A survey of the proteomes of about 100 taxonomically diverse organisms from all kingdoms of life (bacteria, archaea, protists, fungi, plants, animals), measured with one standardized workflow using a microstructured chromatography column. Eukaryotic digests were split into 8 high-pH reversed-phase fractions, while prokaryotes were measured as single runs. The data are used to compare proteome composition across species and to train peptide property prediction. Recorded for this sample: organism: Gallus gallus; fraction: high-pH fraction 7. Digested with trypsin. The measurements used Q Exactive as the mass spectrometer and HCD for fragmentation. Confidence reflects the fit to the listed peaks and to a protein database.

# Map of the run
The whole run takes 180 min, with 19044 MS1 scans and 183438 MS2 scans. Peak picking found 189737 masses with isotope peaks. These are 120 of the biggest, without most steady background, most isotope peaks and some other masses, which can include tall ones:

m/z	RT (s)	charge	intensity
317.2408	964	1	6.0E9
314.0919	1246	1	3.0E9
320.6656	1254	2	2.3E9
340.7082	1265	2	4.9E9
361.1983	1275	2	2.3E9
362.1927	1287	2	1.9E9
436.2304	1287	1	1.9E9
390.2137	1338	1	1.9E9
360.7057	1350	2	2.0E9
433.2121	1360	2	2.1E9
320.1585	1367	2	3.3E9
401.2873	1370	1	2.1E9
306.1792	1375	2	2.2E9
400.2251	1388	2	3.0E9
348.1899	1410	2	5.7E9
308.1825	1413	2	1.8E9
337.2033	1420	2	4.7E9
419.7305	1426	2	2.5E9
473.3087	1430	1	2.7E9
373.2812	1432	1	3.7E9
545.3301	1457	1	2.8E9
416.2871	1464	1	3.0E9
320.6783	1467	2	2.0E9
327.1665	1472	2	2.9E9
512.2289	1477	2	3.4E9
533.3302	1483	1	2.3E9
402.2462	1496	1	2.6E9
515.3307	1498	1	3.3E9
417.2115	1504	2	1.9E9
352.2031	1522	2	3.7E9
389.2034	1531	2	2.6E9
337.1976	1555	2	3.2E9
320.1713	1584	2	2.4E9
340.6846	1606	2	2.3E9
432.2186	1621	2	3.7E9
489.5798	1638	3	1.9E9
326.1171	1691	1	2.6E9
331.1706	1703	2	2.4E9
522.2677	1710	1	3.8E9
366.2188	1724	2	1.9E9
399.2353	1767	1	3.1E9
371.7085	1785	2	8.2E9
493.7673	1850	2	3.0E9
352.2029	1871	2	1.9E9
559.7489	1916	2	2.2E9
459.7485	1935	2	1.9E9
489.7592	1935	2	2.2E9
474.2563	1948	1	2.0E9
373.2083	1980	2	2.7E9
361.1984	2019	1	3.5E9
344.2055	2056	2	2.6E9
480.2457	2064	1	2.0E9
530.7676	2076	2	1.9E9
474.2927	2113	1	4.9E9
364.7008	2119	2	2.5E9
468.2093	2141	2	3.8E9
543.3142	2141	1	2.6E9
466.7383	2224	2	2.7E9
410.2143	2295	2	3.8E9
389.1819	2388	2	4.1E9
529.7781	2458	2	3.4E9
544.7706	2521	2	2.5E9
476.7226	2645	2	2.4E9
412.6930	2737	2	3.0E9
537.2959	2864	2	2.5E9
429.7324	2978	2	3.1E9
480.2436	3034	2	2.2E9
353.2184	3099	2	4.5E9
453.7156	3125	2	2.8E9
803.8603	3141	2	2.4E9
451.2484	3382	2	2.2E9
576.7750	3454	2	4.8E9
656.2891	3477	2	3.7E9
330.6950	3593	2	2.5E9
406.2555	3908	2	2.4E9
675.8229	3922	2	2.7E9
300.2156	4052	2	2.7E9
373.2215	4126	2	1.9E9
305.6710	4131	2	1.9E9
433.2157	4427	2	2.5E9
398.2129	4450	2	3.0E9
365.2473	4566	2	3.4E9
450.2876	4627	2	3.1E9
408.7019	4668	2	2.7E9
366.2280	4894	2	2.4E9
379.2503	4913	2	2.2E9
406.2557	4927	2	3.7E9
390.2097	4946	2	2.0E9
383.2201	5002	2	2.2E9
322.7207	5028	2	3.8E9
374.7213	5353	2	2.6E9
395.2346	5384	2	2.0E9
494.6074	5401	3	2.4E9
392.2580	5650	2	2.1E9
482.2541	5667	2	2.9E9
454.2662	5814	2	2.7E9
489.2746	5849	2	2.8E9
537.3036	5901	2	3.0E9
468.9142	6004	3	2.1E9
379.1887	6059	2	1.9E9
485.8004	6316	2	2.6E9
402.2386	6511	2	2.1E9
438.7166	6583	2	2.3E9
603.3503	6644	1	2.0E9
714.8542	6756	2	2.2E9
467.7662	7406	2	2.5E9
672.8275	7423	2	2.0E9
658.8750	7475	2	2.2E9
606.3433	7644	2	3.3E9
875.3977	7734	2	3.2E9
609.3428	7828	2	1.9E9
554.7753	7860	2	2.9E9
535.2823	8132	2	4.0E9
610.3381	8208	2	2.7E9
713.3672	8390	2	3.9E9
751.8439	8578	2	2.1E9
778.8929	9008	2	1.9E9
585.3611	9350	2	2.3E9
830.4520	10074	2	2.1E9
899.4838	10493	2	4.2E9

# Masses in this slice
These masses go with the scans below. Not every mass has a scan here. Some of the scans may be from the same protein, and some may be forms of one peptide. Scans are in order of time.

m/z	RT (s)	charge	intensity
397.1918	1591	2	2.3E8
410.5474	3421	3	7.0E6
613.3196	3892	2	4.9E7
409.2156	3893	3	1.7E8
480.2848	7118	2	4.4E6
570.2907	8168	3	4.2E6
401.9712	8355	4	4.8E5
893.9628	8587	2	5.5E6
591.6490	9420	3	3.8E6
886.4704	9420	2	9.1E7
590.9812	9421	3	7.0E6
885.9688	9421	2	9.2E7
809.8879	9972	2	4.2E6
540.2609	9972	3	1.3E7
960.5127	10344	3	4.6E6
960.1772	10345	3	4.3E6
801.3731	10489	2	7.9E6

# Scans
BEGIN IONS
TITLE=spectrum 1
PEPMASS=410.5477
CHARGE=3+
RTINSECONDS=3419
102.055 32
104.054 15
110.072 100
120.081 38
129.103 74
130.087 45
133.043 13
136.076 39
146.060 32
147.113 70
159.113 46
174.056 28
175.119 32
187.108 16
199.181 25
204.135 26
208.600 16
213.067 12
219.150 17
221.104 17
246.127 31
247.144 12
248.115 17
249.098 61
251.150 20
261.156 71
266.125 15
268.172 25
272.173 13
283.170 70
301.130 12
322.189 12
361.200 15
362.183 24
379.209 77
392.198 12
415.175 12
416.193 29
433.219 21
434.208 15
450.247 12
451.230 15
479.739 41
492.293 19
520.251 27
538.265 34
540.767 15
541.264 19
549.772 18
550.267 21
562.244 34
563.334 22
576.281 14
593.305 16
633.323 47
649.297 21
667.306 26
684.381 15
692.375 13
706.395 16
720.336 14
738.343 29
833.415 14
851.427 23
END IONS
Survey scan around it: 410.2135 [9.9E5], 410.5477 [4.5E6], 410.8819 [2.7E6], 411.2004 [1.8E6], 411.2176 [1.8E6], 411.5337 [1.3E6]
Sequences that fit:
#1 LQHLAESW[Trp->Kynurenin]GGK (0.90)
Source protein: E3 ubiquitin-protein ligase HUWE1 (HUWE1, Q7Z6Z7, Homo sapiens)
Marked peaks: 102.055 Imm-E, 110.072 Imm-H, 129.103 y1-H2O+, 130.087 y1-NH3+, 147.113 y1+, 187.108 y2-NH3+, 204.135 y2+, 251.150 HL internal, 261.156 y3+, 266.125 QH internal, 322.189 HLA internal, 361.200 b3-H2O+, 362.183 b3-NH3+, 379.209 b3+, 433.219 y4-H2O+, 434.208 y4-NH3+, 450.247 QHLA internal, 451.230 y4+, 492.293 b4+, 520.251 y5-H2O+, 538.265 y5+, 549.772 y10-H2O++, 550.267 y10-NH3++, 563.334 b5+, 649.297 y6-H2O+, 667.306 y6+, 692.375 b6+, 720.336 y7-H2O+, 738.343 y7+, 833.415 y8-H2O+, 851.427 y8+

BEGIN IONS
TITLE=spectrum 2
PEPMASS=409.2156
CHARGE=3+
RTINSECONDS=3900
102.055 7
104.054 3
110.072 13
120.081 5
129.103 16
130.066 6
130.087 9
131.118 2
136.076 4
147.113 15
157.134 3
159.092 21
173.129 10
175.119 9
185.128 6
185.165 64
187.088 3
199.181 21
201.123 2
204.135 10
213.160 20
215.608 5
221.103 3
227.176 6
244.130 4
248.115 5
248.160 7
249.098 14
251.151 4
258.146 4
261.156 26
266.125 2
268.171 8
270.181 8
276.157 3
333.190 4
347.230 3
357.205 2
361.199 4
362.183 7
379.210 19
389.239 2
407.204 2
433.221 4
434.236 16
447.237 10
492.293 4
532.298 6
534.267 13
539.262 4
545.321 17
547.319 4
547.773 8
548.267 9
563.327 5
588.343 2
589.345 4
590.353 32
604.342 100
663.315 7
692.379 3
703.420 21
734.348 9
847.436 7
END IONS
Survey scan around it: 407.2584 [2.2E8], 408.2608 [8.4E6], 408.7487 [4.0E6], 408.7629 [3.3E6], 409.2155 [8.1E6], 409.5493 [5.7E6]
Relative to scan 1, this peptide measures about 4.00 Da lighter. Shared peaks include that scan's b3+, b4+, b5+, b6+, y1+, y2+ and y3+. Shifted by that mass: that scan's y4+ to 447.237, y5+ to 534.267, y6+ to 663.315, y7+ to 734.348, y8+ to 847.436.
Sequences that fit:
#1 LQHLAESWGGK (0.99)
Source protein: E3 ubiquitin-protein ligase HUWE1 (HUWE1, Q7Z6Z7, Homo sapiens)
Marked peaks: 102.055 Imm-E, 110.072 Imm-H, 129.103 y1-H2O+, 130.087 y1-NH3+, 147.113 y1+, 159.092 Imm-W, 204.135 y2+, 215.608 y4-NH3++, 244.130 y3-NH3+, 261.156 y3+, 361.199 b3-H2O+, 362.183 b3-NH3+, 379.210 b3+, 447.237 y4+, 492.293 b4+, 534.267 y5+, 545.321 b5-H2O+, 547.773 y10-H2O++, 548.267 y10-NH3++, 563.327 b5+, 663.315 y6+, 692.379 b6+, 734.348 y7+, 847.436 y8+

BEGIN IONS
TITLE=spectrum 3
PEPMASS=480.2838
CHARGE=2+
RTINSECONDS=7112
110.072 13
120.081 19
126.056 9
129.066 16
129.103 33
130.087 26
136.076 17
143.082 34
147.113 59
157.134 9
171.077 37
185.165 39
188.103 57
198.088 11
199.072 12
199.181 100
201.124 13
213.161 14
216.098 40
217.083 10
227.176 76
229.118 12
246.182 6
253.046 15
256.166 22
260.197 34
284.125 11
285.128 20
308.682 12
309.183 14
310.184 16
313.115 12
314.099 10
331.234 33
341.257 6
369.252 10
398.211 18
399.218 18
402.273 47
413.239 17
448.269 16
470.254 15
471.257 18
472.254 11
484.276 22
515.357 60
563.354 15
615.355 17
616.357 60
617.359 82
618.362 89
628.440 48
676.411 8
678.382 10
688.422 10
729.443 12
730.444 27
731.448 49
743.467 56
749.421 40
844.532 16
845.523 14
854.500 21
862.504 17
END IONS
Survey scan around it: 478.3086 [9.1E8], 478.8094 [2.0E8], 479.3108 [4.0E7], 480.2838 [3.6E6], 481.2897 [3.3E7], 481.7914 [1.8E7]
Sequences that fit:
#1 NTDILAALK isolated at M+1 (0.99)
Source protein: Protein MON2 homolog (MON2, A0A8V0YL88)
Marked peaks: 129.103 y1-H2O+, 130.087 y1-NH3+, 147.113 y1+, 188.103 a2+, 198.088 b2-H2O+, 199.072 b2-NH3+, 216.098 b2+, 256.166 LAA internal, 260.197 y2+, 313.115 b3-H2O+, 314.099 b3-NH3+, 331.234 y3+, 369.252 ILAA internal, 402.273 y4+, 413.239 DILA internal, 515.357 y5+, 628.440 y6+, 743.467 y7+

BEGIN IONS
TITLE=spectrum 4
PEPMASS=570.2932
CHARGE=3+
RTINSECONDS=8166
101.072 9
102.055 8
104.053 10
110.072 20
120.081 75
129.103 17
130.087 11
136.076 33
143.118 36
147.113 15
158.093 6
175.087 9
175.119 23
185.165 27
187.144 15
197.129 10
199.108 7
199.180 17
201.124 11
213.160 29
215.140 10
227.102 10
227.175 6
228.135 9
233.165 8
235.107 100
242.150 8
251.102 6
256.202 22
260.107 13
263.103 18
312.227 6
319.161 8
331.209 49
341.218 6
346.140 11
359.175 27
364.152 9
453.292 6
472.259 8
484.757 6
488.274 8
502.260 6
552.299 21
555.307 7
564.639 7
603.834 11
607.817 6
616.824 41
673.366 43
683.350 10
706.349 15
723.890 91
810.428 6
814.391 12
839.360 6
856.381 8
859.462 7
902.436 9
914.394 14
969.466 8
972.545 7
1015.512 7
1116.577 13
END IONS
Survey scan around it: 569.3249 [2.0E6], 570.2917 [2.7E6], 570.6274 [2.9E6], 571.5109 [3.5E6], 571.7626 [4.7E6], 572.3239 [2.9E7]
Sequences that fit:
#1 DFTLEQLRPYDGVR (0.99)
Source protein: Membrane-associated progesterone receptor component 1 (PGRMC1, Q5ZKN2)
Marked peaks: 101.072 Imm-Q, 102.055 Imm-E, 120.081 Imm-F, 136.076 Imm-Y, 158.093 y1-NH3+, 175.119 y1+, 187.144 TL-CO internal, 197.129 TL-H2O internal, 215.140 TL internal, 235.107 a2+, 242.150 QL internal, 263.103 b2+, 331.209 y3+, 346.140 b3-H2O+, 364.152 b3+, 488.274 y8++, 502.260 b8++, 552.299 y9++, 607.817 y10-H2O++, 616.824 y10++, 673.366 y11++, 706.349 y6+, 723.890 y12++

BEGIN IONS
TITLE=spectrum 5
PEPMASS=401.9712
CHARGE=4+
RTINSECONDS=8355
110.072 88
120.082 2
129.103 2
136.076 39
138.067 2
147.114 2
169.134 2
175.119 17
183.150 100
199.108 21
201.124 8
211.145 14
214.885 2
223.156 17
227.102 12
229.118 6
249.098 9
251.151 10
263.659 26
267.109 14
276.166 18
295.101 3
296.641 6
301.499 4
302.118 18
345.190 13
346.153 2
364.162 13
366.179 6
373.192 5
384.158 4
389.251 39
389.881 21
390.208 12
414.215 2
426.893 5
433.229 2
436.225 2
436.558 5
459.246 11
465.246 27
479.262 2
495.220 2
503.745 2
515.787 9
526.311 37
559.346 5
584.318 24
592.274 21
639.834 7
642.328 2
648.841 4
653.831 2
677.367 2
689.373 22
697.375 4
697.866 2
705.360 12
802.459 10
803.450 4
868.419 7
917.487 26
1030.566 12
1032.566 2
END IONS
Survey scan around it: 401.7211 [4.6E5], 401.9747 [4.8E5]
Sequences that fit: not identified

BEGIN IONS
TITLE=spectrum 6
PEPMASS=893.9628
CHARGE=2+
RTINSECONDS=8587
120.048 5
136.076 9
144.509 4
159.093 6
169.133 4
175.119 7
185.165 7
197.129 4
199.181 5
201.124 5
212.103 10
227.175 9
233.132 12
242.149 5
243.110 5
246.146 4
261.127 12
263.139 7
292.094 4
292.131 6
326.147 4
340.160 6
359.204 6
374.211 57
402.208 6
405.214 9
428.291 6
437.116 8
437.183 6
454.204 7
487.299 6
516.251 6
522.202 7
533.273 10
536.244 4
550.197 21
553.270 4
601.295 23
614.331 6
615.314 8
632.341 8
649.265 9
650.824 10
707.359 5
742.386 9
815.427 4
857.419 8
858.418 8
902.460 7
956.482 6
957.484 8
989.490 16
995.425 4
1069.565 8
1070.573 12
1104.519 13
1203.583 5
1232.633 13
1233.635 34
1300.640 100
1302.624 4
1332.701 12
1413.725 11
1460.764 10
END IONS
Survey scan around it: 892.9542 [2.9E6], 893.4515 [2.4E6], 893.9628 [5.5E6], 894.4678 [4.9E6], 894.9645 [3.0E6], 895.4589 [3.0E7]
Sequences that fit:
#1 ILM[Oxidation]LPVDSSTLPEAER (0.99)
Source protein: Mitochondrial ribosomal protein L55 (MRPL55, A0A8V1A7N7)
Marked peaks: 169.133 PV-CO internal, 175.119 y1+, 197.129 PV internal, 199.181 a2+, 227.175 b2+, 233.132 LM[Oxidation]-CO internal, 261.127 LM[Oxidation] internal, 374.211 b3+, 487.299 b4+, 601.295 y5+, 650.824 y12++, 707.359 y13++, 815.427 y7+, 902.460 y8+, 989.490 y9+, 1104.519 y10+, 1203.583 y11+, 1300.640 y12+, 1413.725 y13+
Probably co-isolated: NPNQVYLVDYGLAYR/2 at m/z 892.95, with 212.103 b2+, 326.147 b3+, 454.204 b4+, 553.270 b5+, 742.386 y6+, 857.419 y7+, 956.482 y8+, 1069.565 y9+, 1232.633 y10+

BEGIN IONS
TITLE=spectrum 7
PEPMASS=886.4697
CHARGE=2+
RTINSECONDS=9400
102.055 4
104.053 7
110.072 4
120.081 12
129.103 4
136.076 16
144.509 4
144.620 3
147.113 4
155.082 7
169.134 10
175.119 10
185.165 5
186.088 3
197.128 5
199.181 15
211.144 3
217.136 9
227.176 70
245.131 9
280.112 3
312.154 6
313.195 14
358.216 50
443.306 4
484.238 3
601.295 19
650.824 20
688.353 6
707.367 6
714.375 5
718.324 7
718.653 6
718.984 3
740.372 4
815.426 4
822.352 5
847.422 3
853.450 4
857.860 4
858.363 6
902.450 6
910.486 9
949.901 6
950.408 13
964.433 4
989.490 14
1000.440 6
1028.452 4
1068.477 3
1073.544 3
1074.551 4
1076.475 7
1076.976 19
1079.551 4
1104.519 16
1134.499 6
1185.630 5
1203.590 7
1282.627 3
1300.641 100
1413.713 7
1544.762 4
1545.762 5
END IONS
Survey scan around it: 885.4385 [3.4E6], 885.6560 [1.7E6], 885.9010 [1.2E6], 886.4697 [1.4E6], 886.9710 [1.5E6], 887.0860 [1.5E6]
Sequences that fit:
#1 ILMLPVDSSTLPEAER isolated at M+1 (0.99)
Source protein: Mitochondrial ribosomal protein L55 (MRPL55, A0A8V1A7N7)
Marked peaks: 102.055 Imm-E, 104.053 Imm-M, 169.134 PV-CO internal, 175.119 y1+, 197.128 PV internal, 199.181 a2+, 211.144 LP internal, 217.136 LM-CO internal, 227.176 b2+, 245.131 LM internal, 312.154 PVD internal, 358.216 b3+, 601.295 y5+, 650.824 y12++, 707.367 y13++, 714.375 y6+, 815.426 y7+, 902.450 y8+, 989.490 y9+, 1104.519 y10+, 1203.590 y11+, 1282.627 y12-H2O+, 1300.641 y12+, 1413.713 y13+, 1544.762 y14+, 1545.762 y14+ 13C

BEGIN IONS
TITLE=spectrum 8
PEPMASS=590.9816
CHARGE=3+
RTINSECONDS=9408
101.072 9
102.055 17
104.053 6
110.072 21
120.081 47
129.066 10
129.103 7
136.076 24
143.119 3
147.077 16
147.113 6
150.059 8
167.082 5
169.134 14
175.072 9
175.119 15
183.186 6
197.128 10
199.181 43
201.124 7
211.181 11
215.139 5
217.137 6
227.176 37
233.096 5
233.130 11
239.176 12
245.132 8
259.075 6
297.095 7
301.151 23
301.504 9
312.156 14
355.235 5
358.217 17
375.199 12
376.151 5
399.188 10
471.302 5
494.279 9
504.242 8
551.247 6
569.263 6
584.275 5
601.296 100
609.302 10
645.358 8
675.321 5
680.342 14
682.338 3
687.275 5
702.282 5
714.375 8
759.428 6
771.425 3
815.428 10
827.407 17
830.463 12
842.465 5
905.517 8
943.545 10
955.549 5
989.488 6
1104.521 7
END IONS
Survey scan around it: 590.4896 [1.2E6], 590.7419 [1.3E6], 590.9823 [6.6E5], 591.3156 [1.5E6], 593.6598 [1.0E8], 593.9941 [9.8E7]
Against scan 6, this peptide measures about 15.99 Da lighter. The peaks in common include that scan's b2+, y1+, y5+, y7+, y9+ and y10+. Moved by the same mass: that scan's b3+ to 358.217, b4+ to 471.302.
Sequences that fit:
#1 ILMLPVDSSTLPEAER (0.99)
Source protein: Mitochondrial ribosomal protein L55 (MRPL55, A0A8V1A7N7)
Marked peaks: 102.055 Imm-E, 104.053 Imm-M, 175.119 y1+, 199.181 a2+, 227.176 b2+, 301.151 y5++, 312.156 PVD internal, 358.217 b3+, 375.199 y3+, 399.188 PVDS internal, 471.302 b4+, 504.242 y4+, 601.296 y5+, 714.375 y6+, 815.428 y7+, 989.488 y9+, 1104.521 y10+

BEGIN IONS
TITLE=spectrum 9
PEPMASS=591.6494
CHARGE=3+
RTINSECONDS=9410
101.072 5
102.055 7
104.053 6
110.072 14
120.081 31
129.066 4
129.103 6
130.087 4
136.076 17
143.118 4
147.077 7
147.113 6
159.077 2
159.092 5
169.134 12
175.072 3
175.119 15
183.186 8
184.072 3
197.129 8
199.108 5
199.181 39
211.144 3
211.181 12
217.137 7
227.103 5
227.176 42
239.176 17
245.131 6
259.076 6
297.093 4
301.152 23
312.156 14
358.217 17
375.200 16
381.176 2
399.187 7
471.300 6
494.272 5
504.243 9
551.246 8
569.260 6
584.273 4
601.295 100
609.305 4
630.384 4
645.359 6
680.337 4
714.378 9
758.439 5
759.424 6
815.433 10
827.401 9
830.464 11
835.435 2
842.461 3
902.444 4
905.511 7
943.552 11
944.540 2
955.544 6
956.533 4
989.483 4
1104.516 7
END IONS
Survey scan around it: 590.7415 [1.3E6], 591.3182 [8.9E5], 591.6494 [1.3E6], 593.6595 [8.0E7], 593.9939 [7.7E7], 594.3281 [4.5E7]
Sequences that fit:
#1 ILMLPVDSSTLPEAER isolated at M+2 (0.99)
Source protein: Mitochondrial ribosomal protein L55 (MRPL55, A0A8V1A7N7)
Marked peaks: 102.055 Imm-E, 104.053 Imm-M, 147.077 SS-CO internal, 169.134 PV-CO internal, 175.072 SS internal, 175.119 y1+, 197.129 PV internal, 199.108 PE-CO internal, 199.181 a2+, 211.144 LP internal, 217.137 LM-CO internal, 227.103 PE internal, 227.176 b2+, 245.131 LM internal, 301.152 y5++, 312.156 PVD internal, 358.217 b3+, 375.200 y3+, 399.187 PVDS internal, 471.300 b4+, 504.243 y4+, 584.273 y5-NH3+, 601.295 y5+, 714.378 y6+, 815.433 y7+, 989.483 y9+, 1104.516 y10+

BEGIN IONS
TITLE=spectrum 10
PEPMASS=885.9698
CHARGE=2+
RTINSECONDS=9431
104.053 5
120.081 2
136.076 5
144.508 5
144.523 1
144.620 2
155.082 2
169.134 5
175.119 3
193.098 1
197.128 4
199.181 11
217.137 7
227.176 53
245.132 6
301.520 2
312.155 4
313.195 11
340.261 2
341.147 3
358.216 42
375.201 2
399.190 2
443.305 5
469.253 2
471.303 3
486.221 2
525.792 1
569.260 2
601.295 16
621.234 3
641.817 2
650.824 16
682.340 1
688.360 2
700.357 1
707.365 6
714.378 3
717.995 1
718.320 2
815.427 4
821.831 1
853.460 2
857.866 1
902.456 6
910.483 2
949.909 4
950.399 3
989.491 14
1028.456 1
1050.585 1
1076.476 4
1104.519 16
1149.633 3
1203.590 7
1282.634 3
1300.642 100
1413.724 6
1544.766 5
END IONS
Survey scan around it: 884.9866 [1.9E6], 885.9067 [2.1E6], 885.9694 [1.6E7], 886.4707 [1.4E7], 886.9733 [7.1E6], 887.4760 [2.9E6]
Same neutral mass as scan 8, at another charge and at about the same time. The peaks in common include that scan's b4+, y1+, y3+, y5+, y6+, y7+, y9+ and y10+.
Sequences that fit:
#1 ILMLPVDSSTLPEAER (0.99)
Source protein: Mitochondrial ribosomal protein L55 (MRPL55, A0A8V1A7N7)
Marked peaks: 104.053 Imm-M, 169.134 PV-CO internal, 175.119 y1+, 197.128 PV internal, 199.181 a2+, 217.137 LM-CO internal, 227.176 b2+, 245.132 LM internal, 312.155 PVD internal, 358.216 b3+, 375.201 y3+, 399.190 PVDS internal, 443.305 a4+, 471.303 b4+, 486.221 PVDSS internal, 601.295 y5+, 641.817 y12-H2O++, 650.824 y12++, 707.365 y13++, 714.378 y6+, 815.427 y7+, 902.456 y8+, 989.491 y9+, 1104.519 y10+, 1203.590 y11+, 1282.634 y12-H2O+, 1300.642 y12+, 1413.724 y13+, 1544.766 y14+

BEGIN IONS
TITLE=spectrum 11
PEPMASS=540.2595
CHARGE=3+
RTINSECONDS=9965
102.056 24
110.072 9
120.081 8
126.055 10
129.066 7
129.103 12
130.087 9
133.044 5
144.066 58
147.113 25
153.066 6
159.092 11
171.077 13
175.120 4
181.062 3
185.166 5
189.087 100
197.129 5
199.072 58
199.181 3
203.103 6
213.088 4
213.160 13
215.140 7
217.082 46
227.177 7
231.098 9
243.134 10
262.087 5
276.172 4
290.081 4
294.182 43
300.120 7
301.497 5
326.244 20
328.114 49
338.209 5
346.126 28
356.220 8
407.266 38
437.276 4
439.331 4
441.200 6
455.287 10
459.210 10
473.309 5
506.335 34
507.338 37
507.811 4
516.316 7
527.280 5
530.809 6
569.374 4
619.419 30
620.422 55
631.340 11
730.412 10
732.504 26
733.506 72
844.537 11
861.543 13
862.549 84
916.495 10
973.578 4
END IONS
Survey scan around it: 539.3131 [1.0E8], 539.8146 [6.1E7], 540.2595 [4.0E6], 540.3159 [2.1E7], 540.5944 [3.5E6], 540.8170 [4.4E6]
Sequences that fit:
#1 C[Carbamidomethyl]ELYHWVDLLDR (0.90)
Source protein: E3 ubiquitin-protein ligase HUWE1 (HUWE1, Q7Z6Z7, Homo sapiens)
Marked peaks: 102.056 Imm-E, 110.072 Imm-H, 133.044 a1+, 159.092 Imm-W, 175.120 y1+, 262.087 a2+, 290.081 b2+, 516.316 y4+, 527.280 y8++, 631.340 y5+, 730.412 y6+, 916.495 y7+
Probably co-isolated: DTELIVLFK/2 at m/z 539.31, with 147.113 y1+, 217.082 b2+, 294.182 y2+, 346.126 b3+, 407.266 y3+, 459.210 b4+, 506.335 y4+, 619.419 y5+, 732.504 y6+, 861.543 y7+

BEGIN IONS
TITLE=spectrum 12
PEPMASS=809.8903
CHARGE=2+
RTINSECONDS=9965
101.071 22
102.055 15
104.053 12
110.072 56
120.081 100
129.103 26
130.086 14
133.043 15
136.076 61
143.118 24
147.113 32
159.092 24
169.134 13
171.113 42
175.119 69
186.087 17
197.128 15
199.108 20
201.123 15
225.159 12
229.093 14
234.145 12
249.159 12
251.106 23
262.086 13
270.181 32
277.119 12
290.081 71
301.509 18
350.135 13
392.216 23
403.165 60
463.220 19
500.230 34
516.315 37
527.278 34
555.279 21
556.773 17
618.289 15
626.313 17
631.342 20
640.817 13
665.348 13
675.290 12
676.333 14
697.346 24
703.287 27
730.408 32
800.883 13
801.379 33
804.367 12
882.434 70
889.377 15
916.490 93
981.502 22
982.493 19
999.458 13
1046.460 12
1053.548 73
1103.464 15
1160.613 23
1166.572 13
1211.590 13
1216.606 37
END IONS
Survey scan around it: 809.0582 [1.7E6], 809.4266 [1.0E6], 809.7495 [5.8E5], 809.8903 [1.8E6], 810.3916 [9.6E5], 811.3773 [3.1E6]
The same neutral mass as scan 11, in a different charge state and at about the same time. Recurring here: that scan's b2+, y1+, y4+, y5+, y6+, y7+ and y8++.
Sequences that fit:
#1 C[Carbamidomethyl]ELYHWVDLLDR (0.99)
Source protein: E3 ubiquitin-protein ligase HUWE1 (HUWE1, Q7Z6Z7, Homo sapiens)
Marked peaks: 102.055 Imm-E, 110.072 Imm-H, 133.043 a1+, 136.076 Imm-Y, 159.092 Imm-W, 175.119 y1+, 262.086 a2+, 290.081 b2+, 403.165 b3+, 516.315 y4+, 527.278 y8++, 631.342 y5+, 665.348 y10++, 675.290 a5+, 703.287 b5+, 730.408 y6+, 800.883 prec-H2O++, 801.379 prec-NH3++, 916.490 y7+, 1053.548 y8+, 1103.464 b8+, 1216.606 y9+

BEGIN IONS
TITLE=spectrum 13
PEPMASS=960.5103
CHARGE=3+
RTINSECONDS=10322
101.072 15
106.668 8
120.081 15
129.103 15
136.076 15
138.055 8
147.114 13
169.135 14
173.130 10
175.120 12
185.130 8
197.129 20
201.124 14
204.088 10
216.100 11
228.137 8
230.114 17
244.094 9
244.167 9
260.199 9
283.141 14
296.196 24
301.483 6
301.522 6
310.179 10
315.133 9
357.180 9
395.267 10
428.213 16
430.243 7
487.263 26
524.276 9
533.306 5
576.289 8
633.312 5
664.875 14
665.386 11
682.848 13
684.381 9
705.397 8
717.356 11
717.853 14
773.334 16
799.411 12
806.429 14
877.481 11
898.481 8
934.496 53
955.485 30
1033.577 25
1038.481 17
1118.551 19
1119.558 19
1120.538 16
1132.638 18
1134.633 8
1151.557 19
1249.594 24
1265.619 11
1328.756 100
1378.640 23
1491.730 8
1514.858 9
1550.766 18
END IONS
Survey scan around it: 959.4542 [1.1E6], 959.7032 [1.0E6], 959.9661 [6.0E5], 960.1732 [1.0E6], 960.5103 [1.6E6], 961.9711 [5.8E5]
Sequences that fit:
#1 DSEKPDTPPAINVSVPVVVGATTATSLGR isolated at M+1 (0.99)
Source protein: Protein MON2 homolog (MON2, A0A8V0YL88)
Marked peaks: 169.135 VP-CO internal, 173.130 SL-CO internal, 175.120 y1+, 185.130 AI internal, 197.129 VP internal, 201.124 SL internal, 228.137 IN internal, 230.114 GAT internal, 296.196 VPV internal, 395.267 VPVV internal, 430.243 y9-H2O++, 533.306 y5+, 576.289 b11++, 633.312 b12++, 664.875 y14++, 682.848 b13++, 705.397 y7+, 717.356 b14-H2O++, 717.853 b14-NH3++, 773.334 b7+, 806.429 y8+, 877.481 y9+, 934.496 y10+, 1033.577 y11+, 1038.481 b10+, 1132.638 y12+, 1151.557 b11+, 1265.619 b12+, 1328.756 y14+, 1514.858 y16+, 1550.766 b15+

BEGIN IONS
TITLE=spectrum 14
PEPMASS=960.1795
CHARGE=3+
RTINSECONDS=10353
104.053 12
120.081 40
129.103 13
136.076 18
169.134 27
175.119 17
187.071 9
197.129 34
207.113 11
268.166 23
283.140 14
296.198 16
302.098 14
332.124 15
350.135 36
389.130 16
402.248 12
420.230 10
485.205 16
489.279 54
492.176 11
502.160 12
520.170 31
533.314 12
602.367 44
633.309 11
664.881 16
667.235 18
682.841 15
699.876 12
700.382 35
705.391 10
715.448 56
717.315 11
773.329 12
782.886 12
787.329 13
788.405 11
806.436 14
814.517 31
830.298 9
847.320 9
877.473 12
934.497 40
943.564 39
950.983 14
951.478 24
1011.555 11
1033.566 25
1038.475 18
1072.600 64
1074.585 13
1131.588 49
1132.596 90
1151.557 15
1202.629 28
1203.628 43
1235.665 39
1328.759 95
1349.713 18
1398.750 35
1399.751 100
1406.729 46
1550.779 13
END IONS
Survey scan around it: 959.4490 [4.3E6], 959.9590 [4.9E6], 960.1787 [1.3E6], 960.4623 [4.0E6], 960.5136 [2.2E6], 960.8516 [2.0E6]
Sequences that fit:
#1 DSEKPDTPPAINVSVPVVVGATTATSLGR (0.90)
Source protein: Protein MON2 homolog (MON2, A0A8V0YL88)
Marked peaks: 175.119 y1+, 633.309 b12++, 664.881 y14++, 682.841 b13++, 705.391 y7+, 773.329 b7+, 806.436 y8+, 877.473 y9+, 934.497 y10+, 1033.566 y11+, 1038.475 b10+, 1151.557 b11+, 1328.759 y14+, 1550.779 b15+

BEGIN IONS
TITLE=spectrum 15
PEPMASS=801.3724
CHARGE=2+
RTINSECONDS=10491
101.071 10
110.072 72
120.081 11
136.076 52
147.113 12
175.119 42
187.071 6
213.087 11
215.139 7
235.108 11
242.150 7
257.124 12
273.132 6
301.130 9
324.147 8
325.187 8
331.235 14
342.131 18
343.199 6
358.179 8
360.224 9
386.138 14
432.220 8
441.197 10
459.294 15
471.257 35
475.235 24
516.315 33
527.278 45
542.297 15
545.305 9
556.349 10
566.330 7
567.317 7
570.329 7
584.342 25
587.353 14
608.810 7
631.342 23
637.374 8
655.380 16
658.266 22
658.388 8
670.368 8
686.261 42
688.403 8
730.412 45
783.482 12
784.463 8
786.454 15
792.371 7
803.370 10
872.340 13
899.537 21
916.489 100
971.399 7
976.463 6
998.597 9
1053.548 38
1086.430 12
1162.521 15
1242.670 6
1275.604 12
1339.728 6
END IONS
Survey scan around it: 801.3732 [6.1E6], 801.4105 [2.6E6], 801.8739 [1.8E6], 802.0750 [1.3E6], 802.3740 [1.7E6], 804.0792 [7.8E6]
Relative to scan 11, this peptide measures about 17.03 Da lighter. Recurring here: scan 11's y1+, y4+, y5+, y6+, y7+ and y8++.
Sequences that fit:
#1 C[Pyro-carbamidomethyl]ELYHWVDLLDR (0.70)
#2 other (0.30)
Source protein: E3 ubiquitin-protein ligase HUWE1 (HUWE1, Q7Z6Z7, Homo sapiens), if the peptide is right
Marked peaks: 110.072 Imm-H, 136.076 Imm-Y, 175.119 y1+, 273.132 YH-CO internal, 301.130 YH internal, 324.147 HW internal, 386.138 b3+, 516.315 y4+, 527.278 y8++, 608.810 y9++, 631.342 y5+, 658.266 a5+, 686.261 b5+, 730.412 y6+, 792.371 prec-H2O++, 872.340 b6+, 916.489 y7+, 1053.548 y8+, 1086.430 b8+

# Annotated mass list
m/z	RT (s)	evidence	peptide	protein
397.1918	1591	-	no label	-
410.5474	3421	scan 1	LQHLAESW[Trp->Kynurenin]GGK	HUWE1
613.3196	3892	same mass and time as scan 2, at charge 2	LQHLAESWGGK	HUWE1
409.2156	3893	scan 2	LQHLAESWGGK	HUWE1
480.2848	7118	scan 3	NTDILAALK isolated at M+1	MON2
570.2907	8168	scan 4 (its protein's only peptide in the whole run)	DFTLEQLRPYDGVR	PGRMC1 (rests on one peptide)
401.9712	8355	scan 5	no label	-
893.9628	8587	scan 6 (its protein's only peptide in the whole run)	ILM[Oxidation]LPVDSSTLPEAER	MRPL55 (rests on one peptide)
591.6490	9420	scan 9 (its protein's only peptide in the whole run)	ILMLPVDSSTLPEAER isolated at M+2	MRPL55 (rests on one peptide)
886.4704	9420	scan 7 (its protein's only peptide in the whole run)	ILMLPVDSSTLPEAER isolated at M+1	MRPL55 (rests on one peptide)
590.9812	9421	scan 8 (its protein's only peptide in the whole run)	ILMLPVDSSTLPEAER	MRPL55 (rests on one peptide)
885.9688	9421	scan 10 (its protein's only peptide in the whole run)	ILMLPVDSSTLPEAER	MRPL55 (rests on one peptide)
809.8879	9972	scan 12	C[Carbamidomethyl]ELYHWVDLLDR	HUWE1
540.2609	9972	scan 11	C[Carbamidomethyl]ELYHWVDLLDR	HUWE1
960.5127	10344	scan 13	DSEKPDTPPAINVSVPVVVGATTATSLGR isolated at M+1	MON2
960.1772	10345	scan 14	DSEKPDTPPAINVSVPVVVGATTATSLGR	MON2
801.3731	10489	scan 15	C[Pyro-carbamidomethyl]ELYHWVDLLDR (uncertain)	HUWE1, if the peptide is right

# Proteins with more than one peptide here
- Scans 1, 2, 11 and 12: 2 peptides of E3 ubiquitin-protein ligase HUWE1 (HUWE1, Q7Z6Z7, Homo sapiens). These scans cover residues 49-60 and 163-173 of its 4374 residues. Scan 15 may belong here too.
- Scans 3, 13 and 14: 2 peptides of Protein MON2 homolog (MON2, A0A8V0YL88). These scans cover residues 85-93 and 1213-1241 of its 1745 residues.